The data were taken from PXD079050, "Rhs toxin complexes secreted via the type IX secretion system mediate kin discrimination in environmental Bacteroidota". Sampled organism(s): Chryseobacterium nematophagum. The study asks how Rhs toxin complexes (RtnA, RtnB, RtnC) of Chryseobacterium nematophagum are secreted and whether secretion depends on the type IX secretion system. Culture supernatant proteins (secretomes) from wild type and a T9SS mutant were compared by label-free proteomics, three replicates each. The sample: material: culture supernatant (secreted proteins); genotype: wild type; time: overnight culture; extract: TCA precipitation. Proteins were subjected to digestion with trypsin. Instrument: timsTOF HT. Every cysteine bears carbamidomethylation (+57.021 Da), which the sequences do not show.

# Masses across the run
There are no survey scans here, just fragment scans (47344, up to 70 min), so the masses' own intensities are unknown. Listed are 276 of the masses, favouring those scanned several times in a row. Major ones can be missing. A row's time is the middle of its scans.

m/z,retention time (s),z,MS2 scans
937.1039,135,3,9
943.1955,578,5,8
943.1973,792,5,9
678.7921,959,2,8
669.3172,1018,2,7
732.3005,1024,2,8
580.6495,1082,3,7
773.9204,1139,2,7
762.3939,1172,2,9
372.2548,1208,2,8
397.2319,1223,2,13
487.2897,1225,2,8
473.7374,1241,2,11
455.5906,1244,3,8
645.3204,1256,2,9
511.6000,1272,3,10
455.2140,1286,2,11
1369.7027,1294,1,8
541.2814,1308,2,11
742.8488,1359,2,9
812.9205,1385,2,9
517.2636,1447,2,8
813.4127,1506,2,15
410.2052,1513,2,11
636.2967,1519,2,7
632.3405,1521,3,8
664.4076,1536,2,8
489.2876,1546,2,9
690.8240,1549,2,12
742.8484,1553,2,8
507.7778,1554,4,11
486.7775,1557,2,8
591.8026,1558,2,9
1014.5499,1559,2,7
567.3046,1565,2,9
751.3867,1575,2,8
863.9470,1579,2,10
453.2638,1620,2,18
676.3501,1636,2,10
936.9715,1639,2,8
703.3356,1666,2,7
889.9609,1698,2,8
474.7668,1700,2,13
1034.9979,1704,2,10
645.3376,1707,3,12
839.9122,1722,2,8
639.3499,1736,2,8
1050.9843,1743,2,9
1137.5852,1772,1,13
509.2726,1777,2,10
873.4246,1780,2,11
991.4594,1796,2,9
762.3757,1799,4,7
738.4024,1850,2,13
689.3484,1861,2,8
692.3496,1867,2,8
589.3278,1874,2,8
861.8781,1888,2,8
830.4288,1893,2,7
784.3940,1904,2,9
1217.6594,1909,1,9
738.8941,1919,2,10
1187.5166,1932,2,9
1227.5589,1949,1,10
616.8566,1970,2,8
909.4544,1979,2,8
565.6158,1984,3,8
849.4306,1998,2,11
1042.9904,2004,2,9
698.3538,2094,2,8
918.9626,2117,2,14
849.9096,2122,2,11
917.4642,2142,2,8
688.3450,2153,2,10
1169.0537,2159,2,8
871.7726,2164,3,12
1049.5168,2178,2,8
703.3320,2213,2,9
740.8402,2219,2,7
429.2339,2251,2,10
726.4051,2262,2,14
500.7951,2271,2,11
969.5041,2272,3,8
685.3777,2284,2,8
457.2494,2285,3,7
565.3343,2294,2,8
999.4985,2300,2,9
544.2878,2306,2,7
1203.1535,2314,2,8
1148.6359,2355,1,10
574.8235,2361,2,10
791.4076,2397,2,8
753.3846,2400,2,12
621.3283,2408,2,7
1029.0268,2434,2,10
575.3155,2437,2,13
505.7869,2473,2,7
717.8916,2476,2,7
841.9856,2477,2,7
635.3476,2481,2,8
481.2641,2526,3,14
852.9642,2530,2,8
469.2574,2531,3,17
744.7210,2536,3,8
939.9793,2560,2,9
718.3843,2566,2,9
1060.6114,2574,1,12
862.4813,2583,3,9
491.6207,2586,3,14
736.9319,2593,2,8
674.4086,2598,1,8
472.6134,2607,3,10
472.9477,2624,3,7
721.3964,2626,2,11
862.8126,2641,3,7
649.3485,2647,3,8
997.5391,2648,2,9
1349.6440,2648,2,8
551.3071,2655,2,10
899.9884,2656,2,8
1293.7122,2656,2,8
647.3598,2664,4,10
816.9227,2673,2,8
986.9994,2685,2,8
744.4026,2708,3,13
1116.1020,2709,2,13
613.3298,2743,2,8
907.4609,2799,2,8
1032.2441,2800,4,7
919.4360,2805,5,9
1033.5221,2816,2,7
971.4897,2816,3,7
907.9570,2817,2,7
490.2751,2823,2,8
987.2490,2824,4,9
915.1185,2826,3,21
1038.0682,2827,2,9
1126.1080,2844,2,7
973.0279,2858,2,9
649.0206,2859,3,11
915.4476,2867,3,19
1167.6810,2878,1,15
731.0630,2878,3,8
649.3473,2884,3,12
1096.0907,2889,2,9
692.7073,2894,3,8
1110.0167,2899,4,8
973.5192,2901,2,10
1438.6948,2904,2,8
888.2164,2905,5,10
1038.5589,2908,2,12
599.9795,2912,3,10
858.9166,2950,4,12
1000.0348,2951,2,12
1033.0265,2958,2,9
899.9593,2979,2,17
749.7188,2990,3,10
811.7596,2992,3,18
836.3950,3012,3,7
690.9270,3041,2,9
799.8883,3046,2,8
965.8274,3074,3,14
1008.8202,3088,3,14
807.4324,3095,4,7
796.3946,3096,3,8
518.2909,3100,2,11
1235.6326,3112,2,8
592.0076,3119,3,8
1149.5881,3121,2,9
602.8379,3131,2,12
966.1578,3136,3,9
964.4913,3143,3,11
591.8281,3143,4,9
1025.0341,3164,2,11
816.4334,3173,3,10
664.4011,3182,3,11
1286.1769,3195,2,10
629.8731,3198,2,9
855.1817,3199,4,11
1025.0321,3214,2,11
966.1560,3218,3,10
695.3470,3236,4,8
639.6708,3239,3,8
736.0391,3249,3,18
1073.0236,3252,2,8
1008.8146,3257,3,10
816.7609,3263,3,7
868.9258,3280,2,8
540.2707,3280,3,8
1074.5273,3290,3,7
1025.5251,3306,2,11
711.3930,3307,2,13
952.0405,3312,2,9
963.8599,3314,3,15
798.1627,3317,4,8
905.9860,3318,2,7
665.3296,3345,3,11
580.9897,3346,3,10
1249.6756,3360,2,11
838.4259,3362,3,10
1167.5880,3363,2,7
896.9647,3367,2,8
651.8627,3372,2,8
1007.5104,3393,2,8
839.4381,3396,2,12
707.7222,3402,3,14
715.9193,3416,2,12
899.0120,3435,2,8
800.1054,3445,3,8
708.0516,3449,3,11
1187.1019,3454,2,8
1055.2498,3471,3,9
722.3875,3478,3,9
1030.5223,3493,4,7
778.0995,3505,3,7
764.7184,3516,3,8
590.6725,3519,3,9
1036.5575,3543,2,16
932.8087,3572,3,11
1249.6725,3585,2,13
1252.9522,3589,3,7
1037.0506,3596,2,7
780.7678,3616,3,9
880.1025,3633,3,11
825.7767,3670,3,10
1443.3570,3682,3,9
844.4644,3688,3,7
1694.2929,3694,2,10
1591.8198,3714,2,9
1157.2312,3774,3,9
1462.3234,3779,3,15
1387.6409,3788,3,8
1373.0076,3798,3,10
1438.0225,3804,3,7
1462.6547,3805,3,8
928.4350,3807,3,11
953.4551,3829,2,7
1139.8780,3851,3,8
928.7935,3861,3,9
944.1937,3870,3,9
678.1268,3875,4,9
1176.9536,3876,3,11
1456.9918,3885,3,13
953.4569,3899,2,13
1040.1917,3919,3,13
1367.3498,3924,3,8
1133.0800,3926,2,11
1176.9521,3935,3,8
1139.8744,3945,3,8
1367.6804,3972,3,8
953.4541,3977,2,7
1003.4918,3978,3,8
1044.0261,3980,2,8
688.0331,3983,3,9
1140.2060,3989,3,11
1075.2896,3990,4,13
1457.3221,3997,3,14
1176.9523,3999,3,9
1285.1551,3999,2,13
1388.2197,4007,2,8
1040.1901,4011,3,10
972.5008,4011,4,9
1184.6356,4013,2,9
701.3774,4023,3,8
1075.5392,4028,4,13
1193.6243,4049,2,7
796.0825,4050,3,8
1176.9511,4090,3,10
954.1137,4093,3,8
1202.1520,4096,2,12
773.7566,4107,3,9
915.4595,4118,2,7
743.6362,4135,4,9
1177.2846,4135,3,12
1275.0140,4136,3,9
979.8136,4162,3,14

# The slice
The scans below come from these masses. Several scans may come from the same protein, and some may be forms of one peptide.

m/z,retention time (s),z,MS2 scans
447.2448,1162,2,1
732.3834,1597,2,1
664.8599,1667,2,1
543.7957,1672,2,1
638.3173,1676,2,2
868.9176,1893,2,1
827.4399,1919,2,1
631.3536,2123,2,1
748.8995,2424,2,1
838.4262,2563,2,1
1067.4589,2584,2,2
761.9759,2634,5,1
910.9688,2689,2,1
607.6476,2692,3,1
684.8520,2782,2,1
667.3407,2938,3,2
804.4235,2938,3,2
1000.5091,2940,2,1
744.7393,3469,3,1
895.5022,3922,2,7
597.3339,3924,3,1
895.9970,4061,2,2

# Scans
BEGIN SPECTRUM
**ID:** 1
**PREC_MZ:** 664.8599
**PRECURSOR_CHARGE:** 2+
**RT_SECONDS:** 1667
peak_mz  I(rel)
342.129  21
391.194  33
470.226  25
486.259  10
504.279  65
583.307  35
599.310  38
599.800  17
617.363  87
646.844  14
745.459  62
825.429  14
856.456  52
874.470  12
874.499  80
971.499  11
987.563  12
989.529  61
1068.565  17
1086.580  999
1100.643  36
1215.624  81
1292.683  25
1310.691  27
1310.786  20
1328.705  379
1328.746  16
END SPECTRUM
Proposed peptides:
* IEPDEKIITDR [0.99]
Annotation:
- 391.194: y(3)
- 504.279: y(4)
- 617.363: y(5)
- 745.459: y(6)
- 874.499: y(7)
- 989.529: y(8)
- 1086.580: y(9)
- 1215.624: y(10)
- 825.429: b(7)
- 1068.565: y(9)-H2O
- 599.310: y(10)-H2O++
- 599.800: y(10)-NH3++
- 1328.705: p
- 342.129: int EPD
- 470.226: int PDEK
- 486.259: int DEKI
- 583.307: int PDEKI

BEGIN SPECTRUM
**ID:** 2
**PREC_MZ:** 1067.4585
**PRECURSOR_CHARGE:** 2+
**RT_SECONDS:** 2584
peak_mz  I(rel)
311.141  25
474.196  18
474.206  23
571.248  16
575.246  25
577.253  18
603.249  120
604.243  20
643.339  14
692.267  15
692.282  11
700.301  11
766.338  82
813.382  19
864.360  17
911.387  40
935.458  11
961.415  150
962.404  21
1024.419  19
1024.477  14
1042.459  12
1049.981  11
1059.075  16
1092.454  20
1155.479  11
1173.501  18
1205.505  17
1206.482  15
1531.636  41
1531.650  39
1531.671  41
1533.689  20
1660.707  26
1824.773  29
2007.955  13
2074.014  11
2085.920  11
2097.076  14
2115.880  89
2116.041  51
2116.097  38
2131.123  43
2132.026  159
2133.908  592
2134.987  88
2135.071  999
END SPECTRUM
Proposed peptides:
* YFYEPLDNMPTADANGCR [0.99]
Annotation:
- 577.253: y(5)
- 692.282: y(6)
- 864.360: y(8)
- 961.415: y(9)
- 1092.454: y(10)
- 1206.482: y(11)
- 1531.671: y(14)
- 766.338: y(14)++
- 1660.707: y(15)
- 311.141: b(2)
- 474.206: b(3)
- 603.249: b(4)
- 700.301: b(5)
- 813.382: b(6)
- 1042.459: b(8)
- 1173.501: b(9)
- 1155.479: b(9)-H2O
- 2133.908: p

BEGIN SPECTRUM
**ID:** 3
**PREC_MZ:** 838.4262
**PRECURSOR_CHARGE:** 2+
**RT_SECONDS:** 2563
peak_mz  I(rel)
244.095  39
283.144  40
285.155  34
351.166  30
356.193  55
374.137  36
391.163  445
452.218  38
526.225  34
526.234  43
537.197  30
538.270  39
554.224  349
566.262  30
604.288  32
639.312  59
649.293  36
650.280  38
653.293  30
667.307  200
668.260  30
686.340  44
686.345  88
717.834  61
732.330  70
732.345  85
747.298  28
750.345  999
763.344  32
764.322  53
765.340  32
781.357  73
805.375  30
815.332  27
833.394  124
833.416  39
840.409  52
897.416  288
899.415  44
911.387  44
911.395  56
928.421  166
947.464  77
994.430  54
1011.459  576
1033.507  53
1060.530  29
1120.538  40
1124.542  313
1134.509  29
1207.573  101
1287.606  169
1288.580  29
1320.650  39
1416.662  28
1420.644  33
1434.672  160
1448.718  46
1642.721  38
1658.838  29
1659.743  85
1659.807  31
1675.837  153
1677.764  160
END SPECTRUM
Proposed peptides:
* NLGAISSSITGAEWNR [0.90]
Annotation:
- 604.288: y(4)
- 732.345: y(6)
- 833.394: y(7)
- 1033.507: y(9)
- 1120.538: y(10)
- 1207.573: y(11)
- 1320.650: y(12)
- 1448.718: y(14)
- 285.155: b(3)
- 356.193: b(4)
- 1675.837: p
Looks chimeric with: NEFYINFPSNTM[Oxidation]GK (2+), giving b(2) 244.095, b(3) 391.163, y(4) 452.218, b(4) 554.224, y(5) 566.262, y(6) 653.293, b(5) 667.307, y(7) 750.345, b(6) 781.357, y(8) 897.416, b(7) 928.421, y(9) 1011.459, y(10) 1124.542, y(11) 1287.606, y(12) 1434.672

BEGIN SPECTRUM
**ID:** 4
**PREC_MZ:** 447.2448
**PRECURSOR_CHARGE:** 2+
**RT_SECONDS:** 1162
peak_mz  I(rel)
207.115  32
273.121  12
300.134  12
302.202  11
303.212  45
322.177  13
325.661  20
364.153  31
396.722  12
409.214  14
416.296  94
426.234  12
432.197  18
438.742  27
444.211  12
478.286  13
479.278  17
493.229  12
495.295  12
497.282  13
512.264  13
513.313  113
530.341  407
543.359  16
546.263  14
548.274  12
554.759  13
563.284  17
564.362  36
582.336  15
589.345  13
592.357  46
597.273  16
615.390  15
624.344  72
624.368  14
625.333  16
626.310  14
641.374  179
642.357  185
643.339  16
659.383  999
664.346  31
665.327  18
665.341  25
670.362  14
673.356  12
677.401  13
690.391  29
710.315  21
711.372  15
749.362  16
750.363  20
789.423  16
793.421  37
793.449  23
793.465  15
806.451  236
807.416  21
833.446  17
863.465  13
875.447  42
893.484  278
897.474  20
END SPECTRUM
Proposed peptides:
* SFENLKR [0.99]
Annotation:
- 303.212: y(2)
- 416.296: y(3)
- 530.341: y(4)
- 659.383: y(5)
- 806.451: y(6)
- 364.153: b(3)
- 513.313: y(4)-NH3
- 641.374: y(5)-H2O
- 642.357: y(5)-NH3
- 789.423: y(6)-NH3
- 207.115: a(2)
- 893.484: p

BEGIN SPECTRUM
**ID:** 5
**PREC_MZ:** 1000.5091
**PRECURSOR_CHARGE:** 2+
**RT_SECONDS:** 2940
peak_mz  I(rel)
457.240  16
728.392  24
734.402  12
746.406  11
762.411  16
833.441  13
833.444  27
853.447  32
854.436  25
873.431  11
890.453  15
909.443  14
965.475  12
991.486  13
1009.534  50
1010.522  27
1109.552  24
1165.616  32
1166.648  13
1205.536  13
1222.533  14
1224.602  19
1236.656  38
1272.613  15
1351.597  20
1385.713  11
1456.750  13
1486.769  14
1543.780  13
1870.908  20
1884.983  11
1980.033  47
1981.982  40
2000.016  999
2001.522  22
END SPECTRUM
Proposed peptides:
* DKNVGTLYSIINDYAGTR [0.90]
Annotation:
- 909.443: y(8)
- 1109.552: y(10)
- 1272.613: y(11)
- 1385.713: y(12)
- 1486.769: y(13)
- 1543.780: y(14)
- 1884.983: y(17)
- 457.240: b(4)
- 728.392: b(7)
- 873.431: b(8)-H2O
- 991.486: p-H2O++
- 2000.016: p
Looks chimeric with: LLVSEGYAGVGVYNLSTGAK (2+), giving b(8) 833.441, y(8) 853.447, y(10) 1009.534, y(12) 1165.616, y(13) 1236.656, y(15) 1456.750

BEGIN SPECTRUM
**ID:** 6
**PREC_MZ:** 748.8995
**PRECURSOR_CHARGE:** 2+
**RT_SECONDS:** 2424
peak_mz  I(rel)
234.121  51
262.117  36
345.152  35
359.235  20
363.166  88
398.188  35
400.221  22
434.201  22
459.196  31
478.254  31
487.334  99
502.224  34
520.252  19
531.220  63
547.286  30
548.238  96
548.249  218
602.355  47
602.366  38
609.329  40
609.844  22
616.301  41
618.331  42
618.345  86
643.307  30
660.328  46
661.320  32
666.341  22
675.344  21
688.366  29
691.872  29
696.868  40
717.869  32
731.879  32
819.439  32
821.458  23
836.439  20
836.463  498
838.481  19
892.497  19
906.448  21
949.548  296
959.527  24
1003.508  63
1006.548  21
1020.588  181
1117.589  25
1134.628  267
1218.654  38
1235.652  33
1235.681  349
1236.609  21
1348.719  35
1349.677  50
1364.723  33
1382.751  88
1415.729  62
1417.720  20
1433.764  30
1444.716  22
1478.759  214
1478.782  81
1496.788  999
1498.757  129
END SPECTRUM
Proposed peptides:
* NFTNAISFDALRK [0.99]
Annotation:
- 487.334: y(4)
- 602.366: y(5)
- 836.463: y(7)
- 949.548: y(8)
- 1020.588: y(9)
- 1134.628: y(10)
- 1235.681: y(11)
- 618.345: y(11)++
- 1382.751: y(12)
- 691.872: y(12)++
- 262.117: b(2)
- 363.166: b(3)
- 548.249: b(5)
- 661.320: b(6)
- 819.439: y(7)-NH3
- 1117.589: y(10)-NH3
- 1218.654: y(11)-NH3
- 609.329: y(11)-H2O++
- 1364.723: y(12)-H2O
- 345.152: b(3)-H2O
- 459.196: b(4)-H2O
- 531.220: b(5)-NH3
- 234.121: a(2)
- 520.252: a(5)
- 1496.788: p
- 400.221: int TNAI
- 434.201: int FTNA

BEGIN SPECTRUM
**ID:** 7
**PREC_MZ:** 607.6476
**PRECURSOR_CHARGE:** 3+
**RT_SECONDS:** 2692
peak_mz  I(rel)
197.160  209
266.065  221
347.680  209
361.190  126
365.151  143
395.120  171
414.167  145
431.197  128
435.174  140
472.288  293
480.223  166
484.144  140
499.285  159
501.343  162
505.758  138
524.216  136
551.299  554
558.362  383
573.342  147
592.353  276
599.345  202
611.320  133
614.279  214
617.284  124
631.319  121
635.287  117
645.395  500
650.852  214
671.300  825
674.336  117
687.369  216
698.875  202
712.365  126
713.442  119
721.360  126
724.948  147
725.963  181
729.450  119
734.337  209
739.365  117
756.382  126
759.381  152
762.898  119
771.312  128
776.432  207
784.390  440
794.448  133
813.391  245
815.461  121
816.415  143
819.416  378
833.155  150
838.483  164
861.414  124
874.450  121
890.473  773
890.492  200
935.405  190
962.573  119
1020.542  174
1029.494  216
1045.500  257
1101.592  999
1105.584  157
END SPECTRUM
Proposed peptides:
* KYSYQ[Deamidated]IFNMSGQIIK [0.95]
Annotation:
- 501.343: y(4)
- 558.362: y(5)
- 645.395: y(6)
- 776.432: y(7)
- 890.473: y(8)
- 671.300: b(5)
- 784.390: b(6)
- 1045.500: b(8)
- 756.382: y(13)-H2O++
- 361.190: b(3)-H2O
- 414.167: int YSY

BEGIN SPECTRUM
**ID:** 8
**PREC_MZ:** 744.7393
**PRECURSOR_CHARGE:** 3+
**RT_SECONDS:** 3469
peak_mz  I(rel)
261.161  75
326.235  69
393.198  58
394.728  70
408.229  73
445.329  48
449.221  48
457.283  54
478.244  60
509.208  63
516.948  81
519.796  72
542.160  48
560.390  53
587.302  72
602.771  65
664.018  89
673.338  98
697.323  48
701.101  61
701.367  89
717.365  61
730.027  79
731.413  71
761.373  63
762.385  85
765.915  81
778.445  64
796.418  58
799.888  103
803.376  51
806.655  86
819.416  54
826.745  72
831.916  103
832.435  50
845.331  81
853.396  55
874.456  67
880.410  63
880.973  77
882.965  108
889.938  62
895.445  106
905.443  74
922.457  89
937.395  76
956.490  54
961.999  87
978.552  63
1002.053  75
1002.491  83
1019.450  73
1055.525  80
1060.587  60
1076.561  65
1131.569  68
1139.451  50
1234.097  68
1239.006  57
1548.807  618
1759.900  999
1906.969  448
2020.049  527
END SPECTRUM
Proposed peptides:
* IVLFPNPVENMLYIKGAEGK [0.90]
Annotation:
- 978.552: y(9)
- 1548.807: y(14)
- 1759.900: y(16)
- 1906.969: y(17)
- 2020.049: y(18)
- 261.161: int LF

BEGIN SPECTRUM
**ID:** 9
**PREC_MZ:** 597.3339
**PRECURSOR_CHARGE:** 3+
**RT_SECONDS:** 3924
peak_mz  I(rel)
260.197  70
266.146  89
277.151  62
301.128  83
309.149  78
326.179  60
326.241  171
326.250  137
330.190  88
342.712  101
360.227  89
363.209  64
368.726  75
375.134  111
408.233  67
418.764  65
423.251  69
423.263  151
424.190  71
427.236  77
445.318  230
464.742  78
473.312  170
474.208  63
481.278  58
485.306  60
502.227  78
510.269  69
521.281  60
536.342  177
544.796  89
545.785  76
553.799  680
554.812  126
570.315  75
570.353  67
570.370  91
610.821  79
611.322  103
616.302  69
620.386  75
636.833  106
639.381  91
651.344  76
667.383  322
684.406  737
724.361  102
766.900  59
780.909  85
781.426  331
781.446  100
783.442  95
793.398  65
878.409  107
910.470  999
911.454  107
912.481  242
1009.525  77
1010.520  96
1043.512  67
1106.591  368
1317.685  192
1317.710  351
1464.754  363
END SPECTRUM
Against scan 8, this peptide measures about 442.22 Da lighter. Shifted by that mass: that scan's y(9) to 536.342 (y(4) here), y(14) to 1106.591 (y(9) here), y(16) to 1317.685 (y(11) here), y(17) to 1464.754 (y(12) here).
Proposed peptides:
* IVLFPNPVENMLYIK [0.99]
Annotation:
- 260.197: y(2)
- 423.263: y(3)
- 536.342: y(4)
- 667.383: y(5)
- 781.426: y(6)
- 910.470: y(7)
- 1106.591: y(9)
- 553.799: y(9)++
- 610.821: y(10)++
- 1317.685: y(11)
- 1464.754: y(12)
- 326.241: b(3)
- 473.312: b(4)
- 570.370: b(5)
- 684.406: b(6)
- 544.796: y(9)-H2O++
- 724.361: y(12)-NH3++
- 780.909: y(13)-NH3++
- 445.318: a(4)
- 360.227: int VLF
- 375.134: int ENM
- 521.281: int MLYI
- 611.322: y(10)++ isotope

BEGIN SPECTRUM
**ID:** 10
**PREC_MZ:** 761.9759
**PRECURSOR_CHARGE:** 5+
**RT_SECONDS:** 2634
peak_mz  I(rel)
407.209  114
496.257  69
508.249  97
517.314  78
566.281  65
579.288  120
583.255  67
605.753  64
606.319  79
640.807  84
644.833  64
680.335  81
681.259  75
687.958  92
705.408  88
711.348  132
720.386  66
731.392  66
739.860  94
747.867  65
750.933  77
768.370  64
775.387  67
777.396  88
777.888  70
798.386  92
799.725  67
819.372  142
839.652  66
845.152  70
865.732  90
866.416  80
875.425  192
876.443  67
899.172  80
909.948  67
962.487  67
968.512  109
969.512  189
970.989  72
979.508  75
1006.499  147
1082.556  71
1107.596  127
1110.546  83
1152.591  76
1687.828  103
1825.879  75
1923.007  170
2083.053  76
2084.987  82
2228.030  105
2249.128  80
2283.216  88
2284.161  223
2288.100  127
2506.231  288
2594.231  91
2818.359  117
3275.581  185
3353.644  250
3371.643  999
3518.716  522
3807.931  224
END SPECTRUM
Proposed peptides:
* MGVFPGTGQIILHAHEGQYTDQHHTALWTATMTR [0.45]
* MGVFPGTGQILLHAHEGQYTDQHHTALWTATMTR [0.45]
Annotation (first sequence):
- 407.209: y(3)
- 508.249: y(4)
- 579.288: y(5)
- 680.335: y(6)
- 866.416: y(7)
- 979.508: y(8)
- 644.833: y(11)++
- 777.396: y(13)++
- 2818.359: y(24)
- 3371.643: y(30)
- 3518.716: y(31)
- 875.425: b(9)
- 962.487: y(8)-NH3
- 768.370: y(13)-H2O++
- 3353.644: y(30)-H2O

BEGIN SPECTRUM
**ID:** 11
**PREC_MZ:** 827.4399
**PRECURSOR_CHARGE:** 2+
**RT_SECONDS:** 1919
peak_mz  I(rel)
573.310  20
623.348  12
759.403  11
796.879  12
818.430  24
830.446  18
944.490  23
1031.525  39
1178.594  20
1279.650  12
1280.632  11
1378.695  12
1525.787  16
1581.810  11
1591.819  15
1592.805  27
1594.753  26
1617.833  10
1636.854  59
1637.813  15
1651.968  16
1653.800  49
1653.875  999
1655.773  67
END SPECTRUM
Proposed peptides:
* KFVTFSNASVGNNIR [0.90]
Annotation:
- 573.310: y(5)
- 759.403: y(7)
- 830.446: y(8)
- 944.490: y(9)
- 1031.525: y(10)
- 1178.594: y(11)
- 1279.650: y(12)
- 1378.695: y(13)
- 1525.787: y(14)
- 623.348: b(5)
- 818.430: p-H2O++
- 1653.875: p

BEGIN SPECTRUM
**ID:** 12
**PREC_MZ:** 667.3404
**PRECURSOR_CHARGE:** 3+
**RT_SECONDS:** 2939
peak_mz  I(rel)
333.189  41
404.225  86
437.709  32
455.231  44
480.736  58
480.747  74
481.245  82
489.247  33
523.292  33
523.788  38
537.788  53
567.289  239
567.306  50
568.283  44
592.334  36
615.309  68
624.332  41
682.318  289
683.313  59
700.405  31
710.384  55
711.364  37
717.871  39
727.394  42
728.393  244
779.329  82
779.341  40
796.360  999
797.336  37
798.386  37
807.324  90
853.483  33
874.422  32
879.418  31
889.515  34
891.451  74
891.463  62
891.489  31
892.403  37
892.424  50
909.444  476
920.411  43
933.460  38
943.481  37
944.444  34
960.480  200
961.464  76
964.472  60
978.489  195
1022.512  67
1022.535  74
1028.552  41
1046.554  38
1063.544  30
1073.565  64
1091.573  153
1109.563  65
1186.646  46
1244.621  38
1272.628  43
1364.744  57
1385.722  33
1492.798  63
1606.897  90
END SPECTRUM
Same neutral mass as scan 5, at another charge and at about the same time. The peaks in common include that scan's b(7), y(8), y(10), y(11) and y(12).
Proposed peptides:
* DKNVGTLYSIINDYAGTR [0.99]
Annotation:
- 333.189: y(3)
- 404.225: y(4)
- 567.289: y(5)
- 682.318: y(6)
- 796.360: y(7)
- 909.444: y(8)
- 455.231: y(8)++
- 1022.535: y(9)
- 1109.563: y(10)
- 1272.628: y(11)
- 1385.722: y(12)
- 615.309: b(6)
- 728.393: b(7)
- 891.463: b(8)
- 978.489: b(9)
- 1091.573: b(10)
- 779.329: y(7)-NH3
- 892.424: y(8)-NH3
- 710.384: b(7)-H2O
- 711.364: b(7)-NH3
- 874.422: b(8)-NH3
- 960.480: b(9)-H2O
- 961.464: b(9)-NH3
- 480.747: b(9)-H2O++
- 1073.565: b(10)-H2O
- 1186.646: b(11)-H2O
- 700.405: a(7)
- 481.245: b(9)-H2O++ isotope

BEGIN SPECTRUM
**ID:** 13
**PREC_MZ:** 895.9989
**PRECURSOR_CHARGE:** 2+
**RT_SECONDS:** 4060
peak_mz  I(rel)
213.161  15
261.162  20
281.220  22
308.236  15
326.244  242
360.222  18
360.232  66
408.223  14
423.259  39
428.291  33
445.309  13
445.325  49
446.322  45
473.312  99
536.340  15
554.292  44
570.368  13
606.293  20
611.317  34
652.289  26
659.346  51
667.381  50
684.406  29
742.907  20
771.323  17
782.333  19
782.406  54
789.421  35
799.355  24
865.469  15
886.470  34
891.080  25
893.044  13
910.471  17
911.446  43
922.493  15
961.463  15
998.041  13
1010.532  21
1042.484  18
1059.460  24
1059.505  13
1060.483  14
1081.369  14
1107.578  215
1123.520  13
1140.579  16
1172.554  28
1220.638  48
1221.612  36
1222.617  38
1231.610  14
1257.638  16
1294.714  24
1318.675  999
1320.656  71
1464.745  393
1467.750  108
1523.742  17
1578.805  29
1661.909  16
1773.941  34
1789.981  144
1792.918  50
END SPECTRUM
Compared with scan 9, this peptide measures about 1.00 Da heavier. The peaks in common include scan 9's b(3), b(4), b(5), b(6), y(3), y(4) and y(5). Moved by the same mass, divided by the ion's charge: scan 9's y(9) to 1107.578, y(9)++ to 554.292, y(10)++ to 611.317, y(11) to 1318.675.
Proposed peptides:
* IVLFPNPVEN[Deamidated]MLYIK [0.98]
Annotation:
- 423.259: y(3)
- 536.340: y(4)
- 667.381: y(5)
- 782.406: y(6)
- 911.446: y(7)
- 1010.532: y(8)
- 1107.578: y(9)
- 554.292: y(9)++
- 1221.612: y(10)
- 611.317: y(10)++
- 1318.675: y(11)
- 1578.805: y(13)
- 213.161: b(2)
- 326.244: b(3)
- 473.312: b(4)
- 570.368: b(5)
- 684.406: b(6)
- 308.236: b(3)-H2O
- 261.162: int LF
- 408.223: int PNPV
- 1222.617: y(10) isotope

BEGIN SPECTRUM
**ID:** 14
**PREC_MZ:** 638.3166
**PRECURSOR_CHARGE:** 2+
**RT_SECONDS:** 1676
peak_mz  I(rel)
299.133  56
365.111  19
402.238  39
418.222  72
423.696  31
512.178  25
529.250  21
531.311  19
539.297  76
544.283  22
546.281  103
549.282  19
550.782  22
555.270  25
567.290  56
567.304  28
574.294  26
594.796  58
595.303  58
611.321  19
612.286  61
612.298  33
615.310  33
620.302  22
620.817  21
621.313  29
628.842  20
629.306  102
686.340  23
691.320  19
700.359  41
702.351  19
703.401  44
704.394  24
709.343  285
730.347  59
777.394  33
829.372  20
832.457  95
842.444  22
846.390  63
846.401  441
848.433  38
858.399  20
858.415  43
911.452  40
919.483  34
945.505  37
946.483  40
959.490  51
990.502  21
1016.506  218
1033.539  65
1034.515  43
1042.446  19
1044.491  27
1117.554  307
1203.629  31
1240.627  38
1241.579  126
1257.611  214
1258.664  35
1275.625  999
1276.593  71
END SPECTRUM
Proposed peptides:
* SATGLHYQWGR [0.99]
Annotation:
- 418.222: y(3)
- 546.281: y(4)
- 709.343: y(5)
- 846.401: y(6)
- 423.696: y(6)++
- 959.490: y(7)
- 1016.506: y(8)
- 1117.554: y(9)
- 594.796: y(10)++
- 567.290: b(6)
- 730.347: b(7)
- 858.415: b(8)
- 1044.491: b(9)
- 529.250: y(4)-NH3
- 829.372: y(6)-NH3
- 299.133: b(4)-H2O
- 549.282: b(6)-H2O
- 539.297: a(6)
- 629.306: p-H2O++
- 1275.625: p
- 595.303: y(10)++ isotope

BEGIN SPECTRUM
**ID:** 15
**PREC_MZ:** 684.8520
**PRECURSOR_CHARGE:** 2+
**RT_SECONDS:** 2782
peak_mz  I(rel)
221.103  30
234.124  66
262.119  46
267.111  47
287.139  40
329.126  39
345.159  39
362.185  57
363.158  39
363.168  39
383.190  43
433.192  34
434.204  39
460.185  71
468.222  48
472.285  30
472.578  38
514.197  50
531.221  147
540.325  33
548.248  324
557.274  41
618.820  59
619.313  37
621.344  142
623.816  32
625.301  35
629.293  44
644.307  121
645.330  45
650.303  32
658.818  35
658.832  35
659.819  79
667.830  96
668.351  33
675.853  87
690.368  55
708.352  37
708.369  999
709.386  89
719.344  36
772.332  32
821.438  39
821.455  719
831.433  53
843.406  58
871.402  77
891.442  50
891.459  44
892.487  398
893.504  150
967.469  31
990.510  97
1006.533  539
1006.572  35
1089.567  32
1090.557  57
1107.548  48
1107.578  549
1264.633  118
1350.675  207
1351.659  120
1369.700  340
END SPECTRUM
Against scan 6, this peptide measures about 128.10 Da lighter. Shared peaks include that scan's b(2), b(3) and b(5). Moved by the same mass: scan 6's y(7) to 708.369 (y(6) here), y(8) to 821.455 (y(7) here), y(9) to 892.487 (y(8) here), y(10) to 1006.533 (y(9) here), y(11) to 1107.578 (y(10) here).
Proposed peptides:
* NFTNAISFDALR [0.99]
Annotation:
- 621.344: y(5)
- 708.369: y(6)
- 821.455: y(7)
- 892.487: y(8)
- 1006.533: y(9)
- 1107.578: y(10)
- 262.119: b(2)
- 363.168: b(3)
- 548.248: b(5)
- 690.368: y(6)-H2O
- 1089.567: y(10)-H2O
- 1090.557: y(10)-NH3
- 618.820: y(11)-H2O++
- 619.313: y(11)-NH3++
- 345.159: b(3)-H2O
- 460.185: b(4)-NH3
- 531.221: b(5)-NH3
- 644.307: b(6)-NH3
- 234.124: a(2)
- 675.853: p-H2O++
- 434.204: int FTNA

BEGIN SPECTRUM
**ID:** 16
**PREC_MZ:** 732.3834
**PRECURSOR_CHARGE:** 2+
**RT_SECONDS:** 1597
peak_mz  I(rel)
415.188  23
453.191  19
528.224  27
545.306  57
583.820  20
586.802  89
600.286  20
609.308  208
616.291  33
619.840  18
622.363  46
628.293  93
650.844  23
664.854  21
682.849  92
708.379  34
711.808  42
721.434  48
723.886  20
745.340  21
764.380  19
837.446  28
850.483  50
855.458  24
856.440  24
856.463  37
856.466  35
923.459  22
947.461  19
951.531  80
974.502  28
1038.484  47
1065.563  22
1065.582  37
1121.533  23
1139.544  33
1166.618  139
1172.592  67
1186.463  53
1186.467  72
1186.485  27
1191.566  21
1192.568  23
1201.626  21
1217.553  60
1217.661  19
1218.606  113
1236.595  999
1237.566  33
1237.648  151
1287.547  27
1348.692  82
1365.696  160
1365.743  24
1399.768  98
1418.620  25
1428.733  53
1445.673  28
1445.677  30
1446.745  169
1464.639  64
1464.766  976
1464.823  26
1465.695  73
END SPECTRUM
Proposed peptides:
* VKPTDTNVPAFM[Oxidation]K [0.99]
Annotation:
- 609.308: y(5)
- 708.379: y(6)
- 923.459: y(8)
- 1139.544: y(10)
- 1236.595: y(11)
- 682.849: y(12)++
- 855.458: b(8)
- 545.306: y(5)-CH4SO
- 974.502: y(9)-CH4SO
- 1121.533: y(10)-H2O
- 1172.592: y(11)-CH4SO
- 837.446: b(8)-H2O
- 628.293: int PTDTNV

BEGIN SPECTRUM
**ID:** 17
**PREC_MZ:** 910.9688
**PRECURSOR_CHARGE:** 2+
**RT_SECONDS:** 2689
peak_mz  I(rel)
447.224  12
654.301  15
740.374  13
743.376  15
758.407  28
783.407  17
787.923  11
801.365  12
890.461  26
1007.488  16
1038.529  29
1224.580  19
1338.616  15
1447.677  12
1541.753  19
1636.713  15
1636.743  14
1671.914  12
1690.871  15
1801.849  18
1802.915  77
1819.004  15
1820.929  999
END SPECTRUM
Proposed peptides: not identified

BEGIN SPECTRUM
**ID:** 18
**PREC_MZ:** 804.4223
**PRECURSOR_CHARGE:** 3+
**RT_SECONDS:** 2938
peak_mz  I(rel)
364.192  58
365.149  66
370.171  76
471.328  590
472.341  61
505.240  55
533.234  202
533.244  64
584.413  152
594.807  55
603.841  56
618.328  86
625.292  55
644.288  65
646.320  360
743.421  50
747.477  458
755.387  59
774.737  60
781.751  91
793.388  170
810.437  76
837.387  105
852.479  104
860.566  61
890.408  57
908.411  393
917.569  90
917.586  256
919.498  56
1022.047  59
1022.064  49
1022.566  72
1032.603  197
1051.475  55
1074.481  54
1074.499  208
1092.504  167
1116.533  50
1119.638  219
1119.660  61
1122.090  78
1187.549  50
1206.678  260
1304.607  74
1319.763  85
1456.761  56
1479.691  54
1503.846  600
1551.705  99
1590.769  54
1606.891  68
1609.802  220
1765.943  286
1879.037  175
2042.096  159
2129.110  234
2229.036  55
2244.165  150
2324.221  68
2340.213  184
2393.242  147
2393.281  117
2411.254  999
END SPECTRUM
Proposed peptides:
* APNSYIFDPSLSSDGLYIPVKK [0.99]
Annotation:
- 471.328: y(4)
- 584.413: y(5)
- 747.477: y(6)
- 860.566: y(7)
- 917.586: y(8)
- 1032.603: y(9)
- 1119.638: y(10)
- 1206.678: y(11)
- 603.841: y(11)++
- 1319.763: y(12)
- 1503.846: y(14)
- 1765.943: y(16)
- 1879.037: y(17)
- 2042.096: y(18)
- 2129.110: y(19)
- 1122.090: y(20)++
- 2340.213: y(21)
- 370.171: b(4)
- 533.234: b(5)
- 646.320: b(6)
- 793.388: b(7)
- 908.411: b(8)
- 1092.504: b(10)
- 1551.705: b(15)
- 743.421: y(14)-H2O++
- 890.408: b(8)-H2O
- 1074.481: b(10)-H2O
- 505.240: a(5)
- 618.328: a(6)
- 2411.254: p
- 365.149: int NSY

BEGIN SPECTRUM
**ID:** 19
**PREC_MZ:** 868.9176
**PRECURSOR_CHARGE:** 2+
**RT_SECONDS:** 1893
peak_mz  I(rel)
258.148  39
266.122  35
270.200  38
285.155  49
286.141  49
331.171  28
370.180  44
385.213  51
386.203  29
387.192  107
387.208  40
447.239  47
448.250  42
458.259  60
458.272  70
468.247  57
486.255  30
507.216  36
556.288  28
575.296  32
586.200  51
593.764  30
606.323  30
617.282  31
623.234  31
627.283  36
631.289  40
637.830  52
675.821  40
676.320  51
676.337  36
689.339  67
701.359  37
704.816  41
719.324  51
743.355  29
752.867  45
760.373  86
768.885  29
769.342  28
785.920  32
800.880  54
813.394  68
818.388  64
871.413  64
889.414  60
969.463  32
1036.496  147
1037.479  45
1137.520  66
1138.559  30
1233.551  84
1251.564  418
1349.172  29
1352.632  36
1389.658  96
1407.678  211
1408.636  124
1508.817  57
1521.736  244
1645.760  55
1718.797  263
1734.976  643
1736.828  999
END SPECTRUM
Proposed peptides: no reliable match

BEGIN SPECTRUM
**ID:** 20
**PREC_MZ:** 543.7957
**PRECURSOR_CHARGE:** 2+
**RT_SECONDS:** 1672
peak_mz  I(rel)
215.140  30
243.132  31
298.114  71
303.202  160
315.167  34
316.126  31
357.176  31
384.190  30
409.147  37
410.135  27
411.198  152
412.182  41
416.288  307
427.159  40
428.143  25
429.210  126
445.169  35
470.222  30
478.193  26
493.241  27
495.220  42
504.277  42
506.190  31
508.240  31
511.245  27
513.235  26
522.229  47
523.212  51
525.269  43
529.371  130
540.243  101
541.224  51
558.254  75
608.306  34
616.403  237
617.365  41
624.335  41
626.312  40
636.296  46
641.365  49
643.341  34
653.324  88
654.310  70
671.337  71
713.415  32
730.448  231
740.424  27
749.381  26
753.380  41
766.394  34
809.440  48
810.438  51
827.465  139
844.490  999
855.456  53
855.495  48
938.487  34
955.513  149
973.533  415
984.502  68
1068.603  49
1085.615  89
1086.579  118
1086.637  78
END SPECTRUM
Proposed peptides: none found

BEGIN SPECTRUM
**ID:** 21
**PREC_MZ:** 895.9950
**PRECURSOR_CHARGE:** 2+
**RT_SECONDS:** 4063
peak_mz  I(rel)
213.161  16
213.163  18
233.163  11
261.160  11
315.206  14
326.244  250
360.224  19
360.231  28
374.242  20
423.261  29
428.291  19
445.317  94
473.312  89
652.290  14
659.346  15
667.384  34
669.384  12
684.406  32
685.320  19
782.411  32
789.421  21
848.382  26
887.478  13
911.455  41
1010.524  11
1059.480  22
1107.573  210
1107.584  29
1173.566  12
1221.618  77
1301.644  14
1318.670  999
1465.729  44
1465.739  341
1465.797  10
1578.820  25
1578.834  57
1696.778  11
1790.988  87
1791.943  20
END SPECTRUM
The same precursor as scan 13 and at about the same time. Recurring here: scan 13's y(5), y(6), y(7), y(8), y(9), y(10), y(11) and y(13).
Proposed peptides:
* IVLFPNPVEN[Deamidated]MLYIK [0.98]
Annotation:
- 423.261: y(3)
- 667.384: y(5)
- 782.411: y(6)
- 911.455: y(7)
- 1010.524: y(8)
- 1107.573: y(9)
- 1221.618: y(10)
- 1318.670: y(11)
- 1465.739: y(12)
- 1578.820: y(13)
- 213.161: b(2)
- 326.244: b(3)
- 473.312: b(4)
- 684.406: b(6)
- 1301.644: y(11)-NH3
- 445.317: a(4)
- 887.478: p-NH3++
- 233.163: int LF-CO
- 261.160: int LF
- 360.231: int VLF
- 652.290: int PNPVEN[Deamidated]
- 685.320: int PVEN[Deamidated]ML

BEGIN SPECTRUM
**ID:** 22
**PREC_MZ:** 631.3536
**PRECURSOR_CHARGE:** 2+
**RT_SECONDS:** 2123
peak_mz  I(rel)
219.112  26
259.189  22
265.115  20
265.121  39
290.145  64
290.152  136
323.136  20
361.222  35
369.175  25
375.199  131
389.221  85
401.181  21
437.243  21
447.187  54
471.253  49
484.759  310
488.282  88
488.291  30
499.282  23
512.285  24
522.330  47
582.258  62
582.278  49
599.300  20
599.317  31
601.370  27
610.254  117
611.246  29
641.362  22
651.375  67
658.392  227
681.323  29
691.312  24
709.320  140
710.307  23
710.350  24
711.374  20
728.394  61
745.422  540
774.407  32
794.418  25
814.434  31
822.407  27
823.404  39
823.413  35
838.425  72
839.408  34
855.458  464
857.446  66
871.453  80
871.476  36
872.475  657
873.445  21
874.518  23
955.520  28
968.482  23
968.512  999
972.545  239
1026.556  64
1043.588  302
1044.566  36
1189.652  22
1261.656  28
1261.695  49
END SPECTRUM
Proposed peptides:
* AFAVQSGLLNNK [0.99]
Annotation:
- 375.199: y(3)
- 488.282: y(4)
- 601.370: y(5)
- 658.392: y(6)
- 745.422: y(7)
- 437.243: y(8)++
- 972.545: y(9)
- 1043.588: y(10)
- 219.112: b(2)
- 290.152: b(3)
- 389.221: b(4)
- 774.407: b(8)
- 471.253: y(4)-NH3
- 641.362: y(6)-NH3
- 728.394: y(7)-NH3
- 855.458: y(8)-H2O
- 955.520: y(9)-NH3
- 1026.556: y(10)-NH3
- 361.222: a(4)
- 1261.695: p

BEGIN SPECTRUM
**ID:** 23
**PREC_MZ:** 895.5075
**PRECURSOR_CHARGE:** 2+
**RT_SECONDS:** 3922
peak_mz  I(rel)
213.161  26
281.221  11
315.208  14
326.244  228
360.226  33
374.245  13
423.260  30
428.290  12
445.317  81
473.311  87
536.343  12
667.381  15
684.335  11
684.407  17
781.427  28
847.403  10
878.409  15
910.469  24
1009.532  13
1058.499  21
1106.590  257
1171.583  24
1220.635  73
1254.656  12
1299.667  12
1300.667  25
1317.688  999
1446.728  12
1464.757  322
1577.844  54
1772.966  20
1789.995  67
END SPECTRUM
The same neutral mass as scan 9, at another charge and at about the same time. The peaks in common include that scan's y(3), y(4), y(5), y(6), y(7), y(9), y(11) and y(12).
Proposed peptides:
* IVLFPNPVENMLYIK [0.99]
Annotation:
- 423.260: y(3)
- 536.343: y(4)
- 667.381: y(5)
- 781.427: y(6)
- 910.469: y(7)
- 1009.532: y(8)
- 1106.590: y(9)
- 1220.635: y(10)
- 1317.688: y(11)
- 1464.757: y(12)
- 1577.844: y(13)
- 213.161: b(2)
- 326.244: b(3)
- 473.311: b(4)
- 684.407: b(6)
- 1254.656: b(11)
- 1299.667: y(11)-H2O
- 1300.667: y(11)-NH3
- 445.317: a(4)
- 1789.995: p
- 360.226: int VLF
- 684.335: int PVENML

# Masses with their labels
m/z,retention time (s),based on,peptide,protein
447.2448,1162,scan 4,SFENLKR,T9SS C-terminal target domain-containing protein (A0A3M7LE75)
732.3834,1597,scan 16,VKPTDTNVPAFM[Oxidation]K,T9SS C-terminal target domain-containing protein (A0A3M7LE75)
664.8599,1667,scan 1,IEPDEKIITDR,T9SS C-terminal target domain-containing protein (A0A3M7LE75)
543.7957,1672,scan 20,not assigned,-
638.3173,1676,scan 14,SATGLHYQWGR,T9SS C-terminal target domain-containing protein (A0A3M7LE75)
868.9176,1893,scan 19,not assigned,-
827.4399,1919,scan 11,KFVTFSNASVGNNIR,T9SS C-terminal target domain-containing protein (A0A3M7LE75)
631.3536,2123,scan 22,AFAVQSGLLNNK,T9SS C-terminal target domain-containing protein (A0A3M7LE75)
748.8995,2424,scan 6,NFTNAISFDALRK,T9SS C-terminal target domain-containing protein (A0A3M7LE75)
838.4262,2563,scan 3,NLGAISSSITGAEWNR,T9SS C-terminal target domain-containing protein (A0A3M7LE75)
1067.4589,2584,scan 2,YFYEPLDNMPTADANGCR,T9SS C-terminal target domain-containing protein (A0A3M7LE75)
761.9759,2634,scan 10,MGVFPGTGQIILHAHEGQYTDQHHTALWTATMTR (I or L uncertain),T9SS C-terminal target domain-containing protein (A0A3M7LE75)
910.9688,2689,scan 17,not assigned,-
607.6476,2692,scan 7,KYSYQ[Deamidated]IFNMSGQIIK,T9SS C-terminal target domain-containing protein (A0A3M7LE75)
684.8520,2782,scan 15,NFTNAISFDALR,T9SS C-terminal target domain-containing protein (A0A3M7LE75)
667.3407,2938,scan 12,DKNVGTLYSIINDYAGTR,T9SS C-terminal target domain-containing protein (A0A3M7LE75)
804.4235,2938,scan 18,APNSYIFDPSLSSDGLYIPVKK,T9SS C-terminal target domain-containing protein (A0A3M7LE75)
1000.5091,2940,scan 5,DKNVGTLYSIINDYAGTR,T9SS C-terminal target domain-containing protein (A0A3M7LE75)
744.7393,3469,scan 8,IVLFPNPVENMLYIKGAEGK,T9SS C-terminal target domain-containing protein (A0A3M7LE75)
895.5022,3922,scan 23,IVLFPNPVENMLYIK,T9SS C-terminal target domain-containing protein (A0A3M7LE75)
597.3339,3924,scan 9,IVLFPNPVENMLYIK,T9SS C-terminal target domain-containing protein (A0A3M7LE75)
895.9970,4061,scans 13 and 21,IVLFPNPVEN[Deamidated]MLYIK,T9SS C-terminal target domain-containing protein (A0A3M7LE75)

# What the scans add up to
- Scans 1, 2, 3, 4, 5, 6, 7, 8, 9, 10, 11, 12, 13, 14, 15, 16, 18, 21, 22 and 23: 16 peptides of T9SS C-terminal target domain-containing protein (D1632_00665, A0A3M7LE75). These scans cover residues 84-105, 200-206, 227-242, 283-309, 439-451, 471-504, 540-557, 610-621, 766-776, 936-953 and 1085-1130 of its 1164 residues.